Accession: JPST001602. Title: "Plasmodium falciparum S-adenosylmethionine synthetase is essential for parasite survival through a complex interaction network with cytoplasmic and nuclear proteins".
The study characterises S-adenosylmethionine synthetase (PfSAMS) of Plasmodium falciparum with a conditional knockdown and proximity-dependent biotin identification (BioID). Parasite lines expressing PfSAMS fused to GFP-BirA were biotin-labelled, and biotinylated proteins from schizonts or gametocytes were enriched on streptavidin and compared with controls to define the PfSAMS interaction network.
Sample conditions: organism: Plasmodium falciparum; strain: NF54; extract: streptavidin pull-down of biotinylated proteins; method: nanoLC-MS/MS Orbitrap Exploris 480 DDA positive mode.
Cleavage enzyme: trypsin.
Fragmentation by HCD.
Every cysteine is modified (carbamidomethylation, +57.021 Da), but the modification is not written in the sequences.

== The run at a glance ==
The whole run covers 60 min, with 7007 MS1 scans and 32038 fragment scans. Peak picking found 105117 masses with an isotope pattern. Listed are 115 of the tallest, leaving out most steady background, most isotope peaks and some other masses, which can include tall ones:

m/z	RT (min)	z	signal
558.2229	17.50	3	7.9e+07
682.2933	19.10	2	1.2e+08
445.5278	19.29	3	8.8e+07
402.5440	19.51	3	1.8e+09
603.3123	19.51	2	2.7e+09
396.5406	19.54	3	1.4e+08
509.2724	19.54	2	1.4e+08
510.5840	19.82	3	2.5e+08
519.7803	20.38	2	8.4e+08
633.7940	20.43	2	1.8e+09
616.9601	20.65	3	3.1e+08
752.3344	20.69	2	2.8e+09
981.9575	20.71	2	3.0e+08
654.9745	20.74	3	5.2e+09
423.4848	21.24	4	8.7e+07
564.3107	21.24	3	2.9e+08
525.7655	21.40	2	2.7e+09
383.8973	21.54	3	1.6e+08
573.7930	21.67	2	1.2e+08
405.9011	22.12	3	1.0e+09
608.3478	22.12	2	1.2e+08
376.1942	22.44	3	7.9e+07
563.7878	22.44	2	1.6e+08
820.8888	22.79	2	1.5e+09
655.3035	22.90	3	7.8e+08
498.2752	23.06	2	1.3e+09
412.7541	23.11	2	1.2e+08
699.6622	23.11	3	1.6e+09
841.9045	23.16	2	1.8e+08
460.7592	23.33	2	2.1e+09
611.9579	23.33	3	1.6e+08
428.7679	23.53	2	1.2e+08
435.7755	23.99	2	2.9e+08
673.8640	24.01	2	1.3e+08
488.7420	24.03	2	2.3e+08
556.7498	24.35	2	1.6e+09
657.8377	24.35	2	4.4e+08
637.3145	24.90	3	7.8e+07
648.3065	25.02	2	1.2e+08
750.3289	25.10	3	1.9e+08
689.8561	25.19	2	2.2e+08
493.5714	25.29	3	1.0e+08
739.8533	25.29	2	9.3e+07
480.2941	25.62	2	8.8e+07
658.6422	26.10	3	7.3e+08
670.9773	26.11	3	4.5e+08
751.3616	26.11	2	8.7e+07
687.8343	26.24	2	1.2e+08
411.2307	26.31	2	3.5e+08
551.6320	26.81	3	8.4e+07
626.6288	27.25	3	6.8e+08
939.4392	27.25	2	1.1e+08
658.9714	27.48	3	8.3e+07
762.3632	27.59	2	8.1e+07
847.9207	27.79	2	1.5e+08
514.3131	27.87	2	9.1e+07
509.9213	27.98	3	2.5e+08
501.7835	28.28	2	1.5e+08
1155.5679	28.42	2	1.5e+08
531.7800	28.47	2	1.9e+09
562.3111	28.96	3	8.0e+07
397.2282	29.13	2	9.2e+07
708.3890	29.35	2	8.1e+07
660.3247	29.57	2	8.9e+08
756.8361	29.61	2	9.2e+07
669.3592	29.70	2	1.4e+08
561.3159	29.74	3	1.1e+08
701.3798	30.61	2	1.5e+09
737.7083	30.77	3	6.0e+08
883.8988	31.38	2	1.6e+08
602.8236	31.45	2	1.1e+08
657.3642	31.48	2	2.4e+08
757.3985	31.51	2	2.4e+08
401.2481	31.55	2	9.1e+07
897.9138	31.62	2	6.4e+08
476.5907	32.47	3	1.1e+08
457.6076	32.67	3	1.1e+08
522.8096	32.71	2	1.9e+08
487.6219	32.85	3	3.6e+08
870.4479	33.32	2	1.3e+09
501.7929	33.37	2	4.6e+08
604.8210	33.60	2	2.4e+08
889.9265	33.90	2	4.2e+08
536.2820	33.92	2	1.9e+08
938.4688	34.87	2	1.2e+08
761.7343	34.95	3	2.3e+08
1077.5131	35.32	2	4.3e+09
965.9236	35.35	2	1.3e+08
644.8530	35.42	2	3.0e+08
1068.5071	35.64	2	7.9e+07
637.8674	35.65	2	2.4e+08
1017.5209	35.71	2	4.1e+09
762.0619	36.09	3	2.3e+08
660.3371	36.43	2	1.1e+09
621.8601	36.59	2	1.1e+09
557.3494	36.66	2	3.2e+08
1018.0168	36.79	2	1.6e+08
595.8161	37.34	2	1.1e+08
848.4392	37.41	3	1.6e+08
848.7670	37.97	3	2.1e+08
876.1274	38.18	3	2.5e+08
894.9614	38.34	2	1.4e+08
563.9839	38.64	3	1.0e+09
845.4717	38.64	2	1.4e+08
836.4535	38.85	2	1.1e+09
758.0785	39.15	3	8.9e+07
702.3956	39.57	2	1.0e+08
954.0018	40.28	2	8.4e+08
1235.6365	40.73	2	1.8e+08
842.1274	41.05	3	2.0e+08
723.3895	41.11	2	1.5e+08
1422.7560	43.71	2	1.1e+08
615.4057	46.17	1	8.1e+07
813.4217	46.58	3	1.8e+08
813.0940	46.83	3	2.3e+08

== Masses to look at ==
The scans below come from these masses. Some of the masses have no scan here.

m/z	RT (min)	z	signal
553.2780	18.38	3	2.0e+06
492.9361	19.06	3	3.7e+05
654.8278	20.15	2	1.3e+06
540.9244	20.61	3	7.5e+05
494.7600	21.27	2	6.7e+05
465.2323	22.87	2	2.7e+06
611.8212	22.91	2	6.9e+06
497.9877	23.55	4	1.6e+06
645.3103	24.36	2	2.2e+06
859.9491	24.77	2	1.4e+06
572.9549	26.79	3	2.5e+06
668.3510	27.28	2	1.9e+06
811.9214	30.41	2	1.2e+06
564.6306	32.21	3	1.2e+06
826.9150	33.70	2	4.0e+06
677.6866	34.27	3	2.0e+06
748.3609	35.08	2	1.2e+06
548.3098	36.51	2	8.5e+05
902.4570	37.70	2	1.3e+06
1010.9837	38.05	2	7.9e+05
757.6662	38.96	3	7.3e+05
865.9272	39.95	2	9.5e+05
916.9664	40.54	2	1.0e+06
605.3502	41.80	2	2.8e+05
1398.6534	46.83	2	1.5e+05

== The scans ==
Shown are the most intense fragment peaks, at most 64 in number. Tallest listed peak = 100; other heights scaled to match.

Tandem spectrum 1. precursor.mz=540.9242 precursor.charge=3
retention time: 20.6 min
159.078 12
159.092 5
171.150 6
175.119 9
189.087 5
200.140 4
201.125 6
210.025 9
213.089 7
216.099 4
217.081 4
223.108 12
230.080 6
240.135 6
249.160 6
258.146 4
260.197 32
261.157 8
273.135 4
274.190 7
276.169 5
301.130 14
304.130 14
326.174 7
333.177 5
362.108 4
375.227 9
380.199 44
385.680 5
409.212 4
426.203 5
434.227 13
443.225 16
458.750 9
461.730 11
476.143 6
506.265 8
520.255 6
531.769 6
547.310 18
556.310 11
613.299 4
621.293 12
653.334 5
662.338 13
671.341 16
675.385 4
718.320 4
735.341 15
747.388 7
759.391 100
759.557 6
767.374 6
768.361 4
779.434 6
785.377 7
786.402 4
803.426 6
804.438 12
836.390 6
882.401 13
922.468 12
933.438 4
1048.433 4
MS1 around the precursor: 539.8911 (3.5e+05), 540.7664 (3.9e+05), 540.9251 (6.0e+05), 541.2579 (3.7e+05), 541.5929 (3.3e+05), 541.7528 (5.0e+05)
Fragment ions: 260.197: y2+ +LK; 375.227: y3+ +D; 506.265: y4+ +M; 621.293: y5+ +D; 735.341: y6+ +N; 836.390: y7+ +T; 443.225: b4+; 556.310: b5+ +L; 671.341: b6+ +D; 785.377: b7+ +N; 718.320: y6-NH3+; 1048.433: y9-NH3+; 240.135: b2-NH3+; 426.203: b4-NH3+; 653.334: b6-H2O+; 767.374: b7-H2O+; 768.361: b7-NH3+; 476.143: internal NDMD
Top candidate: KQDALDNTNDMDLK, probability 99%
Probably co-isolated: ASYPDITGEK, 2+, precursor 540.77. Ions: 159.078: b2+; 333.177: y3+; 434.227: y4+; 547.310: y5+; 662.338: y6+; 759.391: y7+

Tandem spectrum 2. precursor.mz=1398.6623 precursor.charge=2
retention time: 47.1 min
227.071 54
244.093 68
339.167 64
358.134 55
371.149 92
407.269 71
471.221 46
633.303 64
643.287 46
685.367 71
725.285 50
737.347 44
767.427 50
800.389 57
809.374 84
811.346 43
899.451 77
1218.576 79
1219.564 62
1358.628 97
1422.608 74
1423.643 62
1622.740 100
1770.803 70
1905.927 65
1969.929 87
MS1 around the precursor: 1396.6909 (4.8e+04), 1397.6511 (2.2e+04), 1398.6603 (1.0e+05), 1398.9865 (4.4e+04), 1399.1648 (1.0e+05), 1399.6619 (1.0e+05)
Fragment ions: 407.269: y3+ +FLK; 685.367: y5+ +YD; 800.389: y6+ +D; 899.451: y7+ +V; 1218.576: y10+ +GFD; 1422.608: y12+ +GM(+15.99); 1622.740: y14+ +SL; 1969.929: y17+ +SLF; 244.093: b2+ +EN; 1358.628: y12-CH4SO+; 1905.927: y17-CH4SO+; 339.167: b3-H2O+; 809.374: b7-H2O+; 358.134: internal QDN; 471.221: internal NIQD
Top candidate: ENIQDNISLFSLGM(+15.99)GFDVDYDFLK, probability 90%

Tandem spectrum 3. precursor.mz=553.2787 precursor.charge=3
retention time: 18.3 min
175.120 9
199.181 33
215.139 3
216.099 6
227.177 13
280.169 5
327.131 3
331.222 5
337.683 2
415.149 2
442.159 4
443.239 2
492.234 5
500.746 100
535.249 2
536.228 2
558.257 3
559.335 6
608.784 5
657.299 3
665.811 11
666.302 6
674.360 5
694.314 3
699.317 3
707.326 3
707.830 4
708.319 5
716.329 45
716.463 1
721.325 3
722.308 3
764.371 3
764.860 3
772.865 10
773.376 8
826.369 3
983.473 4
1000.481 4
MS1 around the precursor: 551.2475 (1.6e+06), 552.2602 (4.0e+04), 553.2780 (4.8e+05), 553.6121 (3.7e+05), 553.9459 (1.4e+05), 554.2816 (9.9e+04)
Fragment ions: 175.120: y1+ +R; 331.222: y2+ +R; 559.335: y4+ +VE; 280.169: y4++; 674.360: y5+ +D; 337.683: y5++; 1000.481: y8+ +PND; 500.746: y8++; 558.257: y9++ +D; 608.784: y10++ +T; 665.811: y11++ +N; 716.329: y12++ +T; 772.865: y13++ +L; 227.177: b2+ +IL; 443.239: y3-NH3+; 492.234: y8-NH3++; 657.299: y11-NH3++; 707.326: y12-H2O++; 199.181: a2+; 215.139: internal LT; 216.099: internal TN; 327.131: internal DPN; 442.159: internal DPND; 707.830: y12-H2O++ M+1
Top candidate: ILTNTDPNDDVERR, probability 99%

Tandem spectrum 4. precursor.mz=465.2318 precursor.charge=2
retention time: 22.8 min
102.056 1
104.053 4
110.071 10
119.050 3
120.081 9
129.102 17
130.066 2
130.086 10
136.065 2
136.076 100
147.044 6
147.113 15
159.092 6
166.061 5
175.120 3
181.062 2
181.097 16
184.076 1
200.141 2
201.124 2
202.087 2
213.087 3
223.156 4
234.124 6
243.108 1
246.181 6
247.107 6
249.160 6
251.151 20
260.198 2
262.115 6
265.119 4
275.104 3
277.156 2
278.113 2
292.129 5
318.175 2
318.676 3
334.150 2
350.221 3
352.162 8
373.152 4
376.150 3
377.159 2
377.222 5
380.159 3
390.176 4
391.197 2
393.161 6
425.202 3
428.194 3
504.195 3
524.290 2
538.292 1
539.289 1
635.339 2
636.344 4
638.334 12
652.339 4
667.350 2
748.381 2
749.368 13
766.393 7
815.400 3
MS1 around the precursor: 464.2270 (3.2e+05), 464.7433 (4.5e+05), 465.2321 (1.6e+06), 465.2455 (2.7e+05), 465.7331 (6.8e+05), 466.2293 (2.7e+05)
Fragment ions: 147.113: y1+ +K; 246.181: y2+ +V; 377.222: y3+ +M; 524.290: y4+ +F; 638.334: y5+ +N; 766.393: y6+ +Q; 292.129: b2+ +YQ; 129.102: y1-H2O+; 130.086: y1-NH3+; 749.368: y6-NH3+; 275.104: b2-NH3+; 243.108: internal QN; 390.176: internal QNF; 393.161: internal NFM; 104.053: Imm-M; 120.081: Imm-F; 136.076: Imm-Y
Top candidate: YQNFMVK, probability 99%

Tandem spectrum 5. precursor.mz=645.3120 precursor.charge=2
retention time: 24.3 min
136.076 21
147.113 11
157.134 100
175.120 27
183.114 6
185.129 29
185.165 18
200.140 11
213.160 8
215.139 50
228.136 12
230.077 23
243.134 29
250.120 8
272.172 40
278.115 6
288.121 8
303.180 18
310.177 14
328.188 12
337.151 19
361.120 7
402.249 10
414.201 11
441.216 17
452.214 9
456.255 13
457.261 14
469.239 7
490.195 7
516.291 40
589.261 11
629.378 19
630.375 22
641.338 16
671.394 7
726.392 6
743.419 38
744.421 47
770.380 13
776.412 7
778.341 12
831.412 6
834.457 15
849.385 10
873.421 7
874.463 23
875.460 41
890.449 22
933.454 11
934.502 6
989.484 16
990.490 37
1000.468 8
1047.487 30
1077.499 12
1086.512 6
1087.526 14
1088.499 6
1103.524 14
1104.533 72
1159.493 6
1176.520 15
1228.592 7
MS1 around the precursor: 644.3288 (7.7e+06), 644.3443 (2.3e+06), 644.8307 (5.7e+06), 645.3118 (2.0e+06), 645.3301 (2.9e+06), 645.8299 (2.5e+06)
Fragment ions: 147.113: y1+ +K; 310.177: y2+ +Y; 441.216: y3+ +M; 641.338: y5+ +TV; 770.380: y6+ +E; 933.454: y7+ +Y; 1047.487: y8+ +N; 1176.520: y9+ +E; 243.134: b2+ +IE; 849.385: b7+; 1159.493: y9-NH3+; 215.139: a2+; 136.076: Imm-Y
Top candidate: IENYETVMYK, probability 99%
Probably co-isolated: ALNDMNINVQR, 2+, precursor 644.33. Ions: 175.120: y1+; 185.129: b2+; 303.180: y2+; 402.249: y3+; 414.201: b4+; 516.291: y4+; 629.378: y5+; 743.419: y6+; 874.463: y7+; 989.484: y8+; 1103.524: y9+

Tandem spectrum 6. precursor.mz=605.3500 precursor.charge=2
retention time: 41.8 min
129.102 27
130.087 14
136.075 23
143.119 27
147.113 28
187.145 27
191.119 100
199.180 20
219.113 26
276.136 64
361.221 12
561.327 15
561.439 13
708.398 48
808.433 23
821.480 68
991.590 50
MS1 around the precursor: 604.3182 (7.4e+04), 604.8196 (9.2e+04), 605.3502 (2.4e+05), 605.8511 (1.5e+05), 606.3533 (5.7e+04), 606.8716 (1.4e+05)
Fragment ions: 147.113: y1+ +K; 561.327: y5+; 708.398: y6+ +F; 821.480: y7+ +L; 991.590: y9+ +GI; 219.113: b2+ +AF; 276.136: b3+ +G; 129.102: y1-H2O+; 130.087: y1-NH3+; 191.119: a2+
Top candidate: AFGILFSDIVK, probability 99%

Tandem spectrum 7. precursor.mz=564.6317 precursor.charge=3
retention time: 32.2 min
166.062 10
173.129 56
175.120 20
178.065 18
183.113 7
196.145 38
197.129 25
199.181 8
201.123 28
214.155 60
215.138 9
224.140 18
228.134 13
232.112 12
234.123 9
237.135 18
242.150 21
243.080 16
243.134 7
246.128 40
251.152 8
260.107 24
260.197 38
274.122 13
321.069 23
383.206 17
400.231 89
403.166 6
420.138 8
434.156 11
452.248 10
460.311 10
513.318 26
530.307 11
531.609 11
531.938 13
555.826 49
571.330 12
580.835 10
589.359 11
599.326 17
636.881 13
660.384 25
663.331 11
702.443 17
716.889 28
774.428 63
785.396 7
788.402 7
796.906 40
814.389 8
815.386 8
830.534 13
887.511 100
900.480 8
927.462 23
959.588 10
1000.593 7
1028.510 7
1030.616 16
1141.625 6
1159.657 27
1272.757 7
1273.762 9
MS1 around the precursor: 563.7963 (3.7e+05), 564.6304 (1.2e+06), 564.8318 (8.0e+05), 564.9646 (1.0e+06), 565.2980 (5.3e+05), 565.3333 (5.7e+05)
Fragment ions: 260.197: y2+ +IK; 460.311: y4+ +SL; 589.359: y5+ +E; 702.443: y6+ +L; 830.534: y7+ +K; 959.588: y8+ +E; 1030.616: y9+ +A; 1159.657: y10+ +E; 1272.757: y11+ +I; 636.881: y11++; 716.889: y12++ +C; 796.906: y13++ +C; 531.609: y13+++; 260.107: b2+ +VC; 420.138: b3+ +C; 571.330: y10-H2O++; 788.402: y13-NH3++; 232.112: a2+; 403.166: internal CIE; 434.156: internal CCI; 531.938: y13+++ M+1; 1273.762: y11+ M+1
Top candidate: VCCIEAEKLESLIK, probability 99%

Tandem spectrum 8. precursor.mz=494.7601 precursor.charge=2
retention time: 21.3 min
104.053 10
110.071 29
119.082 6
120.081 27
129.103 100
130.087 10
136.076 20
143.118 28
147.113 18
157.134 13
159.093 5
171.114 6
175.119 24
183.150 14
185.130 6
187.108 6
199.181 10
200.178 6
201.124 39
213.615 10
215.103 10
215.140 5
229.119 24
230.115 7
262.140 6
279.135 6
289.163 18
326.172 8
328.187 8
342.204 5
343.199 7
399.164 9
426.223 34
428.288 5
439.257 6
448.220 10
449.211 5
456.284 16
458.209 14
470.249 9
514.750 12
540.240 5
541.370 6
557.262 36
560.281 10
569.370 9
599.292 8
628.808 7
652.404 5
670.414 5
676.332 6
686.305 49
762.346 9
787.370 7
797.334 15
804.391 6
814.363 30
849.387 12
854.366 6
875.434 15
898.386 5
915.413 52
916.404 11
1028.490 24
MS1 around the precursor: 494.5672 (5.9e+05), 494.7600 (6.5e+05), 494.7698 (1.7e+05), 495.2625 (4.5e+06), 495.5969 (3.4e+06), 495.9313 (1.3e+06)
Fragment ions: 147.113: y1+ +K; 262.140: y2+ +D; 448.220: y3+ +W; 676.332: y5+ +EV; 804.391: y6+ +Q; 875.434: y7+ +A; 185.130: b2+ +IA; 129.103: y1-H2O+; 130.087: y1-NH3+; 787.370: y6-NH3+; 157.134: a2+; 159.093: Imm-W
Top candidate: IAQEVWDK, probability 90%
Probably co-isolated: KVDILTQEMHNR, 3+, precursor 495.26. Ions: 175.119: y1+; 289.163: y2+; 343.199: b3+; 426.223: y3+; 456.284: b4+; 557.262: y4+; 569.370: b5+; 670.414: b6+; 686.305: y5+; 814.363: y6+; 915.413: y7+; 1028.490: y8+

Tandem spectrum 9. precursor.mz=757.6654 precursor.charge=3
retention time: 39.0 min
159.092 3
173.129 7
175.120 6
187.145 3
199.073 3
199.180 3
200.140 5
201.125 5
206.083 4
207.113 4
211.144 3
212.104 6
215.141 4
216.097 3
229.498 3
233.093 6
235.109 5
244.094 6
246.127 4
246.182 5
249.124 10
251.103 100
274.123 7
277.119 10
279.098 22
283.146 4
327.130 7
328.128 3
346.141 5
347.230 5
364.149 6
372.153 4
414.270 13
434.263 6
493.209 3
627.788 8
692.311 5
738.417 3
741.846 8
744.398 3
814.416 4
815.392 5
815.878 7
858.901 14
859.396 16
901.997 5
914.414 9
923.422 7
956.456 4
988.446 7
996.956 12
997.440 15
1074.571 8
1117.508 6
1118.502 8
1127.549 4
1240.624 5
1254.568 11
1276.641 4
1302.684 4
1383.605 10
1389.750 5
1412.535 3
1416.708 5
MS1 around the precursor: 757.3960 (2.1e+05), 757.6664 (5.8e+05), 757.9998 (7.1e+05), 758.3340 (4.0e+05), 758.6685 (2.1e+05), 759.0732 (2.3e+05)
Fragment ions: 246.182: y2+ +VK; 347.230: y3+ +T; 434.263: y4+ +S; 744.398: y6+ +YF; 1117.508: y9+ +EDE; 1254.568: y10+ +H; 627.788: y10++; 1383.605: y11+ +E; 692.311: y11++; 741.846: y12++ +V; 858.901: y14++ +SF; 923.422: y15++ +E; 996.956: y16++ +F; 279.098: b2+ +DY; 914.414: y15-H2O++; 251.103: a2+; 173.129: internal TV-CO; 201.125: internal TV; 207.113: internal SF-CO; 235.109: internal SF; 249.124: internal FE-CO; 277.119: internal FE; 346.141: internal FES-H2O; 364.149: internal FES; 859.396: y14++ M+1; 1118.502: y9+ M+1
Top candidate: DYFESFVEHEDEYFSTVK, probability 99%

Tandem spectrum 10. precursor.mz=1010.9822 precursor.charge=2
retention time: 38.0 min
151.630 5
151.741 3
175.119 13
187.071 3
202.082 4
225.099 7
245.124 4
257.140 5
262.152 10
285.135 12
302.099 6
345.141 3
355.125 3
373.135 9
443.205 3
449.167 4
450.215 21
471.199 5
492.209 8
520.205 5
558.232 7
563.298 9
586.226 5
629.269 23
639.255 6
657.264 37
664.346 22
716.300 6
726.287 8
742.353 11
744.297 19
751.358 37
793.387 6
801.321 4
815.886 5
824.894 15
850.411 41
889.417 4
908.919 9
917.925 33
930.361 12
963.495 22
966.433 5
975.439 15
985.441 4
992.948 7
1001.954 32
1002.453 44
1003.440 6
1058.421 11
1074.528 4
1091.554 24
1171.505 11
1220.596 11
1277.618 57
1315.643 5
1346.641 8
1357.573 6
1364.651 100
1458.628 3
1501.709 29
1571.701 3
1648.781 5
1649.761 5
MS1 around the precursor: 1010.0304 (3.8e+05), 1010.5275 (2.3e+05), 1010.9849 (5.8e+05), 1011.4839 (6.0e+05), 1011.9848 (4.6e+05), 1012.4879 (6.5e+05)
Fragment ions: no ion series assigned
Top candidate: no reliable match

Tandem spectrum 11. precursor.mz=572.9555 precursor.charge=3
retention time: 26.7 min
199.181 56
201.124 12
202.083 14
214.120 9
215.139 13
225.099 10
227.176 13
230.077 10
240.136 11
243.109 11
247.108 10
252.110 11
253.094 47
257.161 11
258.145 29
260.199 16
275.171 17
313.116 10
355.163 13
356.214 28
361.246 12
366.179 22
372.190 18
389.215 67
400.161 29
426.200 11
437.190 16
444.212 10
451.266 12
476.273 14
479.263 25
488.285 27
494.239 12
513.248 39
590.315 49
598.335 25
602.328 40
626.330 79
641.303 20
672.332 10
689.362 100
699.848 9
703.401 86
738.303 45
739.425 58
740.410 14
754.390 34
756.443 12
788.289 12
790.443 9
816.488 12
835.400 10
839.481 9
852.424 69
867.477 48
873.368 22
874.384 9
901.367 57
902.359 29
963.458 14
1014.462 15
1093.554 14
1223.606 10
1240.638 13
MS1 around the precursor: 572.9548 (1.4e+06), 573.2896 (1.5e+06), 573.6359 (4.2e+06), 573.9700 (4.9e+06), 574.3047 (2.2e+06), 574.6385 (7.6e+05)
Fragment ions: 260.199: y2+ +LK; 361.246: y3+ +T; 476.273: y4+ +D; 590.315: y5+ +N; 703.401: y6+ +L; 816.488: y7+ +I; 1223.606: y10+ +EDY; 494.239: b4+; 738.303: b6+ +ED; 901.367: b7+ +Y; 1014.462: b8+ +I; 672.332: y11-NH3++; 215.139: a2+; 444.212: internal LNDT
Top candidate: IENHEDYILNDTLK, probability 99%
Probably co-isolated: IIDHFLQYSNVNQK, 3+, precursor 573.64. Ions: 227.176: b2+; 275.171: y2+; 389.215: y3+; 479.263: b4+; 488.285: y4+; 602.328: y5+; 626.330: b5+; 689.362: y6+; 852.424: y7+; 867.477: b7+; 1240.638: y10+

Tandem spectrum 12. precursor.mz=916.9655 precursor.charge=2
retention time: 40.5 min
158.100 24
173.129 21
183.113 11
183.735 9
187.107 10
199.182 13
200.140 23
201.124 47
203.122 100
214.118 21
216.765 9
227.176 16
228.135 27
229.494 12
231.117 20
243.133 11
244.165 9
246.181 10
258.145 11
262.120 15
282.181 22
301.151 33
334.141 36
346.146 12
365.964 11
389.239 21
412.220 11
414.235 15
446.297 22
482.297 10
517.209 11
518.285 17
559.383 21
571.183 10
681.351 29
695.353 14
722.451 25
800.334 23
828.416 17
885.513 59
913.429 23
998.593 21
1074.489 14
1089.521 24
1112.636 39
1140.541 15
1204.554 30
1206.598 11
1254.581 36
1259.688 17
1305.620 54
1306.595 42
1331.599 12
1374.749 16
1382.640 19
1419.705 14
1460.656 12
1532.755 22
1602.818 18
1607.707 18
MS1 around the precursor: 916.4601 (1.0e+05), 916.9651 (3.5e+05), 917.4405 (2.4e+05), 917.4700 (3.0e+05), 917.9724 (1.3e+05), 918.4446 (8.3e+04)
Fragment ions: 246.181: y2+ +VK; 446.297: y4+ +SL; 559.383: y5+ +L; 722.451: y6+ +Y; 885.513: y7+ +Y; 998.593: y8+ +I; 1112.636: y9+ +N; 1602.818: y13+; 231.117: b2+ +MV; 346.146: b3+ +D; 203.122: a2+
Top candidate: MVDNNFNIYYLSLVK, probability 99%

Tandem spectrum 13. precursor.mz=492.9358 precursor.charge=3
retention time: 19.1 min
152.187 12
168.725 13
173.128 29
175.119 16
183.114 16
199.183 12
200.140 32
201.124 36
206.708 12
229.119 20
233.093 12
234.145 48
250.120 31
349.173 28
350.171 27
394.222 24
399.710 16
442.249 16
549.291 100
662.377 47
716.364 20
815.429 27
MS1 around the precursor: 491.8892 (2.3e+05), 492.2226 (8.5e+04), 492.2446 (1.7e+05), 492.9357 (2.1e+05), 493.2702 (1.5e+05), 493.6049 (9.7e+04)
Fragment ions: 234.145: y2+ +SK; 349.173: y3+ +D; 549.291: y5+ +SL; 662.377: y6+ +I; 716.364: b6+; 815.429: b7+ +V; 350.171: b6-NH3++; 399.710: b7-NH3++; 173.128: internal IS-CO; 183.114: internal IS-H2O; 201.124: internal IS; 229.119: internal LD
Top candidate: KKEDTNVISLDSK, probability 90%

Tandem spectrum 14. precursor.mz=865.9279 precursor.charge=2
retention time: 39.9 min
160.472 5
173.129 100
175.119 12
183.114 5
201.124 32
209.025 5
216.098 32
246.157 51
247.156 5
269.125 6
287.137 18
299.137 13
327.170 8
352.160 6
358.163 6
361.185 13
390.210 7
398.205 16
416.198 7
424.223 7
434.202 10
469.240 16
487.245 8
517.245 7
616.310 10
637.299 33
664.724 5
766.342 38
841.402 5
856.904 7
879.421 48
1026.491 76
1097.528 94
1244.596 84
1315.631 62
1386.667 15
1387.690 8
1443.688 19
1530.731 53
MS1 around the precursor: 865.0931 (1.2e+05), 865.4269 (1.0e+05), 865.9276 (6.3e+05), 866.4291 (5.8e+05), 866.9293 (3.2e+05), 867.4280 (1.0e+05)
Fragment ions: 175.119: y1+ +R; 246.157: y2+ +A; 361.185: y3+ +D; 637.299: y5+ +FE; 766.342: y6+ +E; 879.421: y7+ +I; 1026.491: y8+ +F; 1097.528: y9+ +A; 1244.596: y10+ +F; 1315.631: y11+ +A; 1386.667: y12+ +A; 1443.688: y13+ +G; 1530.731: y14+ +S; 201.124: b2+ +TV; 487.245: b6+; 183.114: b2-H2O+; 327.170: b4-H2O+; 398.205: b5-H2O+; 469.240: b6-H2O+; 616.310: b7-H2O+; 173.129: a2+; 856.904: precursor-H2O++; 216.098: internal SGA; 287.137: internal SGAA
Top candidate: TVSGAAFAFIEFEDAR, probability 99%

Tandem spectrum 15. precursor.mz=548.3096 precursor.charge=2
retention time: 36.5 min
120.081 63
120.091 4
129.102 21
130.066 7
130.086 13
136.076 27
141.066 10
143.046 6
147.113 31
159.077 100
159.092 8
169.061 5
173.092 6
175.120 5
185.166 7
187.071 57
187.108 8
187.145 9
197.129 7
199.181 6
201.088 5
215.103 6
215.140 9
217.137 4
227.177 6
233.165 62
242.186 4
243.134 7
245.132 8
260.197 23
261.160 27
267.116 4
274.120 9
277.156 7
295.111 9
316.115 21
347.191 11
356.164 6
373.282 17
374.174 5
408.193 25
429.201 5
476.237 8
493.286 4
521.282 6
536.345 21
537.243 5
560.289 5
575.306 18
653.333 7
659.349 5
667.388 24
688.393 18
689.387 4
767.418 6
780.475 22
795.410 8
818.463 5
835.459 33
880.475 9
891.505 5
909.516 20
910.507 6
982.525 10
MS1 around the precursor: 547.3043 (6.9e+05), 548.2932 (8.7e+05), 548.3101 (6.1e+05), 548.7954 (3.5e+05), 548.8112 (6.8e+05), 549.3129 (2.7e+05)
Fragment ions: 147.113: y1+ +K; 347.191: y3+ +AE; 476.237: y4+ +E; 575.306: y5+ +V; 688.393: y6+ +L; 835.459: y7+ +F; 982.525: y8+ +F; 261.160: b2+ +LF; 129.102: y1-H2O+; 130.086: y1-NH3+; 233.165: a2+; 120.081: Imm-F
Top candidate: LFFLVEAEK, probability 99%
Probably co-isolated: DAELMYLLK, 2+, precursor 548.29. Ions: 187.071: b2+; 260.197: y2+; 316.115: b3+; 373.282: y3+; 429.201: b4+; 536.345: y4+; 667.388: y5+; 780.475: y6+; 909.516: y7+

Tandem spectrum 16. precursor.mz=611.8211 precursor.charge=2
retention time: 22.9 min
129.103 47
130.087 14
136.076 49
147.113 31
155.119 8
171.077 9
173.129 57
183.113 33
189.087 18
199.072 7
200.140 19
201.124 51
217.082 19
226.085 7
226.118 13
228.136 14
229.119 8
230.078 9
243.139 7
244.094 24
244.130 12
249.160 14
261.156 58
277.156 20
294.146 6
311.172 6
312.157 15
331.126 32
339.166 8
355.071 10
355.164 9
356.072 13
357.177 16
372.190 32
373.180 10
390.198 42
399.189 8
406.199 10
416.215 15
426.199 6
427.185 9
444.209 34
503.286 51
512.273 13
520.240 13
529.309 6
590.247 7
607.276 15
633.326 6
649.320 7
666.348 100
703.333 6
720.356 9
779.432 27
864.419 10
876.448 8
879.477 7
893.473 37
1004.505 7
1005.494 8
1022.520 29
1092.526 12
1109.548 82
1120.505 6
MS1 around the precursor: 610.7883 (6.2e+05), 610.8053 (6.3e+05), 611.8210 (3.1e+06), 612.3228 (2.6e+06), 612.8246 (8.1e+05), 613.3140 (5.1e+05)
Fragment ions: 147.113: y1+ +K; 261.156: y2+ +N; 390.198: y3+ +E; 503.286: y4+ +I; 666.348: y5+ +Y; 779.432: y6+ +I; 893.473: y7+ +N; 1022.520: y8+ +E; 1109.548: y9+ +S; 201.124: b2+ +IS; 444.209: b4+ +EN; 720.356: b6+ +IY; 129.103: y1-H2O+; 130.087: y1-NH3+; 244.130: y2-NH3+; 372.190: y3-H2O+; 649.320: y5-NH3+; 876.448: y7-NH3+; 1004.505: y8-H2O+; 1005.494: y8-NH3+; 1092.526: y9-NH3+; 183.113: b2-H2O+; 312.157: b3-H2O+; 426.199: b4-H2O+; 427.185: b4-NH3+; 703.333: b6-NH3+; 173.129: a2+; 416.215: a4+; 189.087: internal SE-CO; 199.072: internal SE-H2O; 200.140: internal NI-CO; 217.082: internal SE; 226.085: internal EN-H2O; 228.136: internal NI; 244.094: internal EN; 249.160: internal IY-CO; 277.156: internal IY; 331.126: internal SEN; 339.166: internal ENI-H2O; 357.177: internal ENI; 406.199: internal YIE; 520.240: internal ENIY; 136.076: Imm-Y
Top candidate: ISENIYIENK, probability 99%

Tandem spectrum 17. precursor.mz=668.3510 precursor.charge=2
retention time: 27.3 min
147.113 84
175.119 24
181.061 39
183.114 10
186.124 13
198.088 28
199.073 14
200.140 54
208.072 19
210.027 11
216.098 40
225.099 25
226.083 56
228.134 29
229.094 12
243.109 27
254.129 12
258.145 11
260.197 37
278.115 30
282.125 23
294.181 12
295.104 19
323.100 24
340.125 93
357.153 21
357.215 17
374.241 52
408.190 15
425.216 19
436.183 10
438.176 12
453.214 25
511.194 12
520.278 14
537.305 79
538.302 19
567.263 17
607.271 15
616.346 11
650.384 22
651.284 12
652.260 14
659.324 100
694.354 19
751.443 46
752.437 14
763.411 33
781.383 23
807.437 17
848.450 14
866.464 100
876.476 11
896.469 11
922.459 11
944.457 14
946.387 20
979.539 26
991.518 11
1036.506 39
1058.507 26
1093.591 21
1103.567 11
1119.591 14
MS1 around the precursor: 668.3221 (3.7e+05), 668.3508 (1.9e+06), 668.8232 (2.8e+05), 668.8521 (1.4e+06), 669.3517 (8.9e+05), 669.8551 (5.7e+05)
Fragment ions: 147.113: y1+ +K; 260.197: y2+ +I; 374.241: y3+ +N; 537.305: y4+ +Y; 650.384: y5+ +I; 751.443: y6+ +T; 866.464: y7+ +D; 1093.591: y9+ +NL; 243.109: b2+ +QN; 357.153: b3+ +N; 357.215: y3-NH3+; 520.278: y4-NH3+; 848.450: y7-H2O+; 225.099: b2-H2O+; 226.083: b2-NH3+; 340.125: b3-NH3+; 453.214: b4-NH3+; 781.383: b7-H2O+; 944.457: b8-H2O+; 200.140: internal NL-CO; 228.134: internal NL; 229.094: internal NN; 278.115: internal YN
Top candidate: QNNLDTIYNIK, probability 99%

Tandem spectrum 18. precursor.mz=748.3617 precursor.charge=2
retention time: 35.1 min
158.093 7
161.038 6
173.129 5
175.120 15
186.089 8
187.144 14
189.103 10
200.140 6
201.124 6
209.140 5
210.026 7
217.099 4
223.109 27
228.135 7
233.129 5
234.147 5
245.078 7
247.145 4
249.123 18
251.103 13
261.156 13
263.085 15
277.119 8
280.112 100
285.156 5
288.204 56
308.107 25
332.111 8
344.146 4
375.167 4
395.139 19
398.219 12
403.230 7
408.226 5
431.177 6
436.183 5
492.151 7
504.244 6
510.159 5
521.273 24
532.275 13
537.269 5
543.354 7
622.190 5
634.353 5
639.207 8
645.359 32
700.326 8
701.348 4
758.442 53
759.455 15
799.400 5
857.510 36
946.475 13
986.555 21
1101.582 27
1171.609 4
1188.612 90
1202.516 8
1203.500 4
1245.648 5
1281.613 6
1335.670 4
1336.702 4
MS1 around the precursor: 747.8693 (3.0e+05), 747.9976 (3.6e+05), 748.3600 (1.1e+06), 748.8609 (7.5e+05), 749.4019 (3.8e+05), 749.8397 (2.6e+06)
Fragment ions: 175.120: y1+ +R; 288.204: y2+ +L; 403.230: y3+ +D; 532.275: y4+ +E; 645.359: y5+ +I; 758.442: y6+ +I; 857.510: y7+ +V; 986.555: y8+ +E; 1101.582: y9+ +D; 1188.612: y10+ +S; 1335.670: y11+ +F; 308.107: b2+ +CF; 395.139: b3+ +S; 639.207: b5+ +DE; 158.093: y1-NH3+; 492.151: b4-H2O+; 280.112: a2+; 245.078: internal DE; 332.111: internal SDE; 344.146: internal DEV; 431.177: internal SDEV
Top candidate: CFSDEVIIEDLR, probability 99%

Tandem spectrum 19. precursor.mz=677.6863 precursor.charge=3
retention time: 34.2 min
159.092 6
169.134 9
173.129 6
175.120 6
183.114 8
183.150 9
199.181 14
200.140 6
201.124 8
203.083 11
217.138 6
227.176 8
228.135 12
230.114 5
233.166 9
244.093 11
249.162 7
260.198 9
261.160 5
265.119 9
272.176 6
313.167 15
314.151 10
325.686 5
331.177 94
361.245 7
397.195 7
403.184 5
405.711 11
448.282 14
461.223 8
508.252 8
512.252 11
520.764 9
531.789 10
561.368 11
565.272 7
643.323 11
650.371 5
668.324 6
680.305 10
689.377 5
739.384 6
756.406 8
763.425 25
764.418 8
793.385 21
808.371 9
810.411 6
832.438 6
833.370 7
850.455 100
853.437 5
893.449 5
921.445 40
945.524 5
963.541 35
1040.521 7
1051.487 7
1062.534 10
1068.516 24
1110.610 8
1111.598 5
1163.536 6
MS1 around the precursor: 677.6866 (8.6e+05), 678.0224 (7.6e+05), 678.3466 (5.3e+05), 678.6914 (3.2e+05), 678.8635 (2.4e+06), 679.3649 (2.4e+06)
Fragment ions: 260.198: y2+ +LK; 361.245: y3+ +T; 448.282: y4+ +S; 561.368: y5+ +I; 763.425: y7+ +SD; 850.455: y8+ +S; 963.541: y9+ +L; 1110.610: y10+ +F; 508.252: b4+; 565.272: b5+ +G; 793.385: b7+ +ID; 397.195: b7++; 921.445: b8+ +Q; 461.223: b8++; 1068.516: b9+ +F; 272.176: y5-H2O++; 832.438: y8-H2O+; 945.524: y9-H2O+; 1051.487: b9-NH3+; 893.449: a8+; 1040.521: a9+; 173.129: internal LS-CO; 183.114: internal LS-H2O; 201.124: internal LS; 233.166: internal FL-CO; 244.093: internal DQ; 261.160: internal FL; 403.184: internal LSSD
Top candidate: IQHEGIDQFLSSDISTLK, probability 99%

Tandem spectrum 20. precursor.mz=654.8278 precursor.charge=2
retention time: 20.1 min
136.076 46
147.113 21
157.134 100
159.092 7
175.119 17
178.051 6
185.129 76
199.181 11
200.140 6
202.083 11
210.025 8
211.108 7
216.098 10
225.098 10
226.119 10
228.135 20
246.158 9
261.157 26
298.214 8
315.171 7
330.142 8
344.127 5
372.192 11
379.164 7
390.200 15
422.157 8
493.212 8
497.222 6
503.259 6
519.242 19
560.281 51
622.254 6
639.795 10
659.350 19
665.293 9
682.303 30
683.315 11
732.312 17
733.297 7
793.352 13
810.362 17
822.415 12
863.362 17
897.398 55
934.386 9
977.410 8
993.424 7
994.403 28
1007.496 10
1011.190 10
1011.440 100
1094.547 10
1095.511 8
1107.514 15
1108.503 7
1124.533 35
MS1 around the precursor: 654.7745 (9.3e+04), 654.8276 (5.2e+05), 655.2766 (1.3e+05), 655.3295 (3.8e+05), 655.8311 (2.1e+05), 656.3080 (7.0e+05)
Fragment ions: 147.113: y1+ +K; 261.157: y2+ +N; 390.200: y3+ +E; 519.242: y4+ +E; 682.303: y5+ +Y; 810.362: y6+ +Q; 897.398: y7+ +S; 1011.440: y8+ +N; 1124.533: y9+ +I; 185.129: b2+ +AL; 298.214: b3+ +I; 372.192: y3-H2O+; 993.424: y8-H2O+; 497.222: y8-H2O++; 157.134: a2+; 200.140: internal IN-CO; 202.083: internal NS; 216.098: internal SQ; 228.135: internal IN; 330.142: internal NSQ; 379.164: internal SQY; 422.157: internal YEE; 136.076: Imm-Y
Top candidate: ALINSQYEENK, probability 99%
Probably co-isolated: NAHSATTWSGQYVGGAEAR, 3+, precursor 654.98. Ions: 175.119: y1+; 246.158: y2+; 503.259: y5+; 560.281: y6+; 659.350: y7+; 683.315: b7+; 822.415: y8+; 1007.496: y10+

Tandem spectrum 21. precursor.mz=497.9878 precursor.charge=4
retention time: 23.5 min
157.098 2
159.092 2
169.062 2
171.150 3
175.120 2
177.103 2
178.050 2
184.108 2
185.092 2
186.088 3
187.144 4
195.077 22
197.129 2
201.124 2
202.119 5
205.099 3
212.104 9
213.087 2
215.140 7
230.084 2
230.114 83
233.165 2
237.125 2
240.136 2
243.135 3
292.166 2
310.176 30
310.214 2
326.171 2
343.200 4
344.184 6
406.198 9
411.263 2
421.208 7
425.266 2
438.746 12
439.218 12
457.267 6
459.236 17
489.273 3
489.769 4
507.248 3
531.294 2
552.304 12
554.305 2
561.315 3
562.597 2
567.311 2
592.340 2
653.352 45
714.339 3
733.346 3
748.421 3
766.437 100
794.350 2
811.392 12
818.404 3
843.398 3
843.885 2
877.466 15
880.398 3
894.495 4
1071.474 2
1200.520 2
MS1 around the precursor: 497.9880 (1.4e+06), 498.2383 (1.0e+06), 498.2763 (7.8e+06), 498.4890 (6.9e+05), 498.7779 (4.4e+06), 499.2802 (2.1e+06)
Fragment ions: 175.120: y1+ +R; 425.266: y3+ +HL; 554.305: y4+ +E; 714.339: y5+ +C; 811.392: y6+ +P; 406.198: y6++; 1071.474: y8+ +EM; 1200.520: y9+ +E; 843.398: y13++; 562.597: y13+++; 205.099: b2+ +FG; 177.103: a2+
Top candidate: FGVVEEKEEMPCEHLR, probability 90%
Probably co-isolated: TQITIEYK, 2+, precursor 498.28. Ions: 230.114: b2+; 310.176: y2+; 343.200: b3+; 439.218: y3+; 552.304: y4+; 653.352: y5+; 766.437: y6+; 894.495: y7+

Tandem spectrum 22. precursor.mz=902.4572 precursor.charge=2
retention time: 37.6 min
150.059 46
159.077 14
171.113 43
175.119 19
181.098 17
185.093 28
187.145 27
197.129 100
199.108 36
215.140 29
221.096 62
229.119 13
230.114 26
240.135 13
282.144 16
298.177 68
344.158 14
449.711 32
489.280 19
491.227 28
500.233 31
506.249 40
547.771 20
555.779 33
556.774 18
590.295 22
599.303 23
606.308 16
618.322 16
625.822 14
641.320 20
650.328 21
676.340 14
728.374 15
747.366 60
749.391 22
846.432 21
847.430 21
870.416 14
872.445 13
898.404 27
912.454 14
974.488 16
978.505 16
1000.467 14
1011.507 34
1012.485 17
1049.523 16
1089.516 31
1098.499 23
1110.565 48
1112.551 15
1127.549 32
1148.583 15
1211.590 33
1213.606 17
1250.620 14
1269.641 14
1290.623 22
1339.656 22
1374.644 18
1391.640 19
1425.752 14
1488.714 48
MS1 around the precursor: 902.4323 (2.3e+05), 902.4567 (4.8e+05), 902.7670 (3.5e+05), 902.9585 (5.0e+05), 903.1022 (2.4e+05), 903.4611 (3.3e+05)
Fragment ions: 150.059: y1+ +M; 221.096: y2+ +A; 728.374: y7+; 1127.549: y11+; 1290.623: y12+ +Y; 1391.640: y13+ +T; 1488.714: y14+ +P; 215.140: b2+ +LT; 1213.606: b11+; 1425.752: b13+ +LV; 1374.644: y13-NH3+; 197.129: b2-H2O+; 298.177: b3-H2O+; 187.145: a2+; 230.114: internal SAA
Top candidate: LTTPTYGDLNHLVSAAM, probability 99%

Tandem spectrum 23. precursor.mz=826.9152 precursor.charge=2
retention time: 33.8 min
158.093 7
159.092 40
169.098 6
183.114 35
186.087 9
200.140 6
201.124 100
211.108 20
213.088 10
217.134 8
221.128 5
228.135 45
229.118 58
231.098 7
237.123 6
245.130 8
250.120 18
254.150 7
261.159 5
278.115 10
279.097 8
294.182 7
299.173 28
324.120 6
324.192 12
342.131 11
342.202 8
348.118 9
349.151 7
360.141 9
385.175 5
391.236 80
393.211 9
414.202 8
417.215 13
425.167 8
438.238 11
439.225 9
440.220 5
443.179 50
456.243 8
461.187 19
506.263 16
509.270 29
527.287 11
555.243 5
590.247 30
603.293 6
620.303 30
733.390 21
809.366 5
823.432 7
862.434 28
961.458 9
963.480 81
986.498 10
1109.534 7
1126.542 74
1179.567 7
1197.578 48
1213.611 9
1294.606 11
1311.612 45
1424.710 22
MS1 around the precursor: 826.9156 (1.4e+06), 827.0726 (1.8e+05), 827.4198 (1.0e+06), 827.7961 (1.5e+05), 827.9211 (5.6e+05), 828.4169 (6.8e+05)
Fragment ions: 294.182: y2+ +FK; 391.236: y3+ +P; 506.263: y4+ +D; 620.303: y5+ +N; 733.390: y6+ +L; 862.434: y7+ +E; 963.480: y8+ +T; 1126.542: y9+ +Y; 1197.578: y10+ +A; 1311.612: y11+ +N; 1424.710: y12+ +L; 229.118: b2+ +EV; 342.202: b3+ +L; 456.243: b4+ +N; 527.287: b5+ +A; 1179.567: y10-H2O+; 1294.606: y11-NH3+; 211.108: b2-H2O+; 324.192: b3-H2O+; 438.238: b4-H2O+; 439.225: b4-NH3+; 509.270: b5-H2O+; 201.124: a2+; 158.093: internal NA-CO; 186.087: internal NA; 200.140: internal LN-CO; 213.088: internal DP; 217.134: internal PF-CO; 228.135: internal LN; 231.098: internal TE; 245.130: internal PF; 299.173: internal LNA; 349.151: internal NAY
Top candidate: EVLNAYTELNDPFK, probability 99%

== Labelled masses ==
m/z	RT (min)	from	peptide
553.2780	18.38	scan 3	ILTNTDPNDDVERR
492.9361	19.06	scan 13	KKEDTNVISLDSK
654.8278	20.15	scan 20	ALINSQYEENK
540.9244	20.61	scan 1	KQDALDNTNDMDLK
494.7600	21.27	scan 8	IAQEVWDK
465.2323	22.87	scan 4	YQNFMVK
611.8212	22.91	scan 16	ISENIYIENK
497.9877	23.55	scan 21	FGVVEEKEEMPCEHLR
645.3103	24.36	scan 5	IENYETVMYK
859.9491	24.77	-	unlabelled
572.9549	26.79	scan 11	IENHEDYILNDTLK
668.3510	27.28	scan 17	QNNLDTIYNIK
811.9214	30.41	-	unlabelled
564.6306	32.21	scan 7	VCCIEAEKLESLIK
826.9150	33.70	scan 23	EVLNAYTELNDPFK
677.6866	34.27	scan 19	IQHEGIDQFLSSDISTLK
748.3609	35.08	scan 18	CFSDEVIIEDLR
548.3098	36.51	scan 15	LFFLVEAEK
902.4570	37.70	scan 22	LTTPTYGDLNHLVSAAM
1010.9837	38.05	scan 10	unlabelled
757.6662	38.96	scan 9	DYFESFVEHEDEYFSTVK
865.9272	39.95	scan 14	TVSGAAFAFIEFEDAR
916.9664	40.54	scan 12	MVDNNFNIYYLSLVK
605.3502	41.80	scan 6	AFGILFSDIVK
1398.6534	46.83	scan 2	ENIQDNISLFSLGM(+15.99)GFDVDYDFLK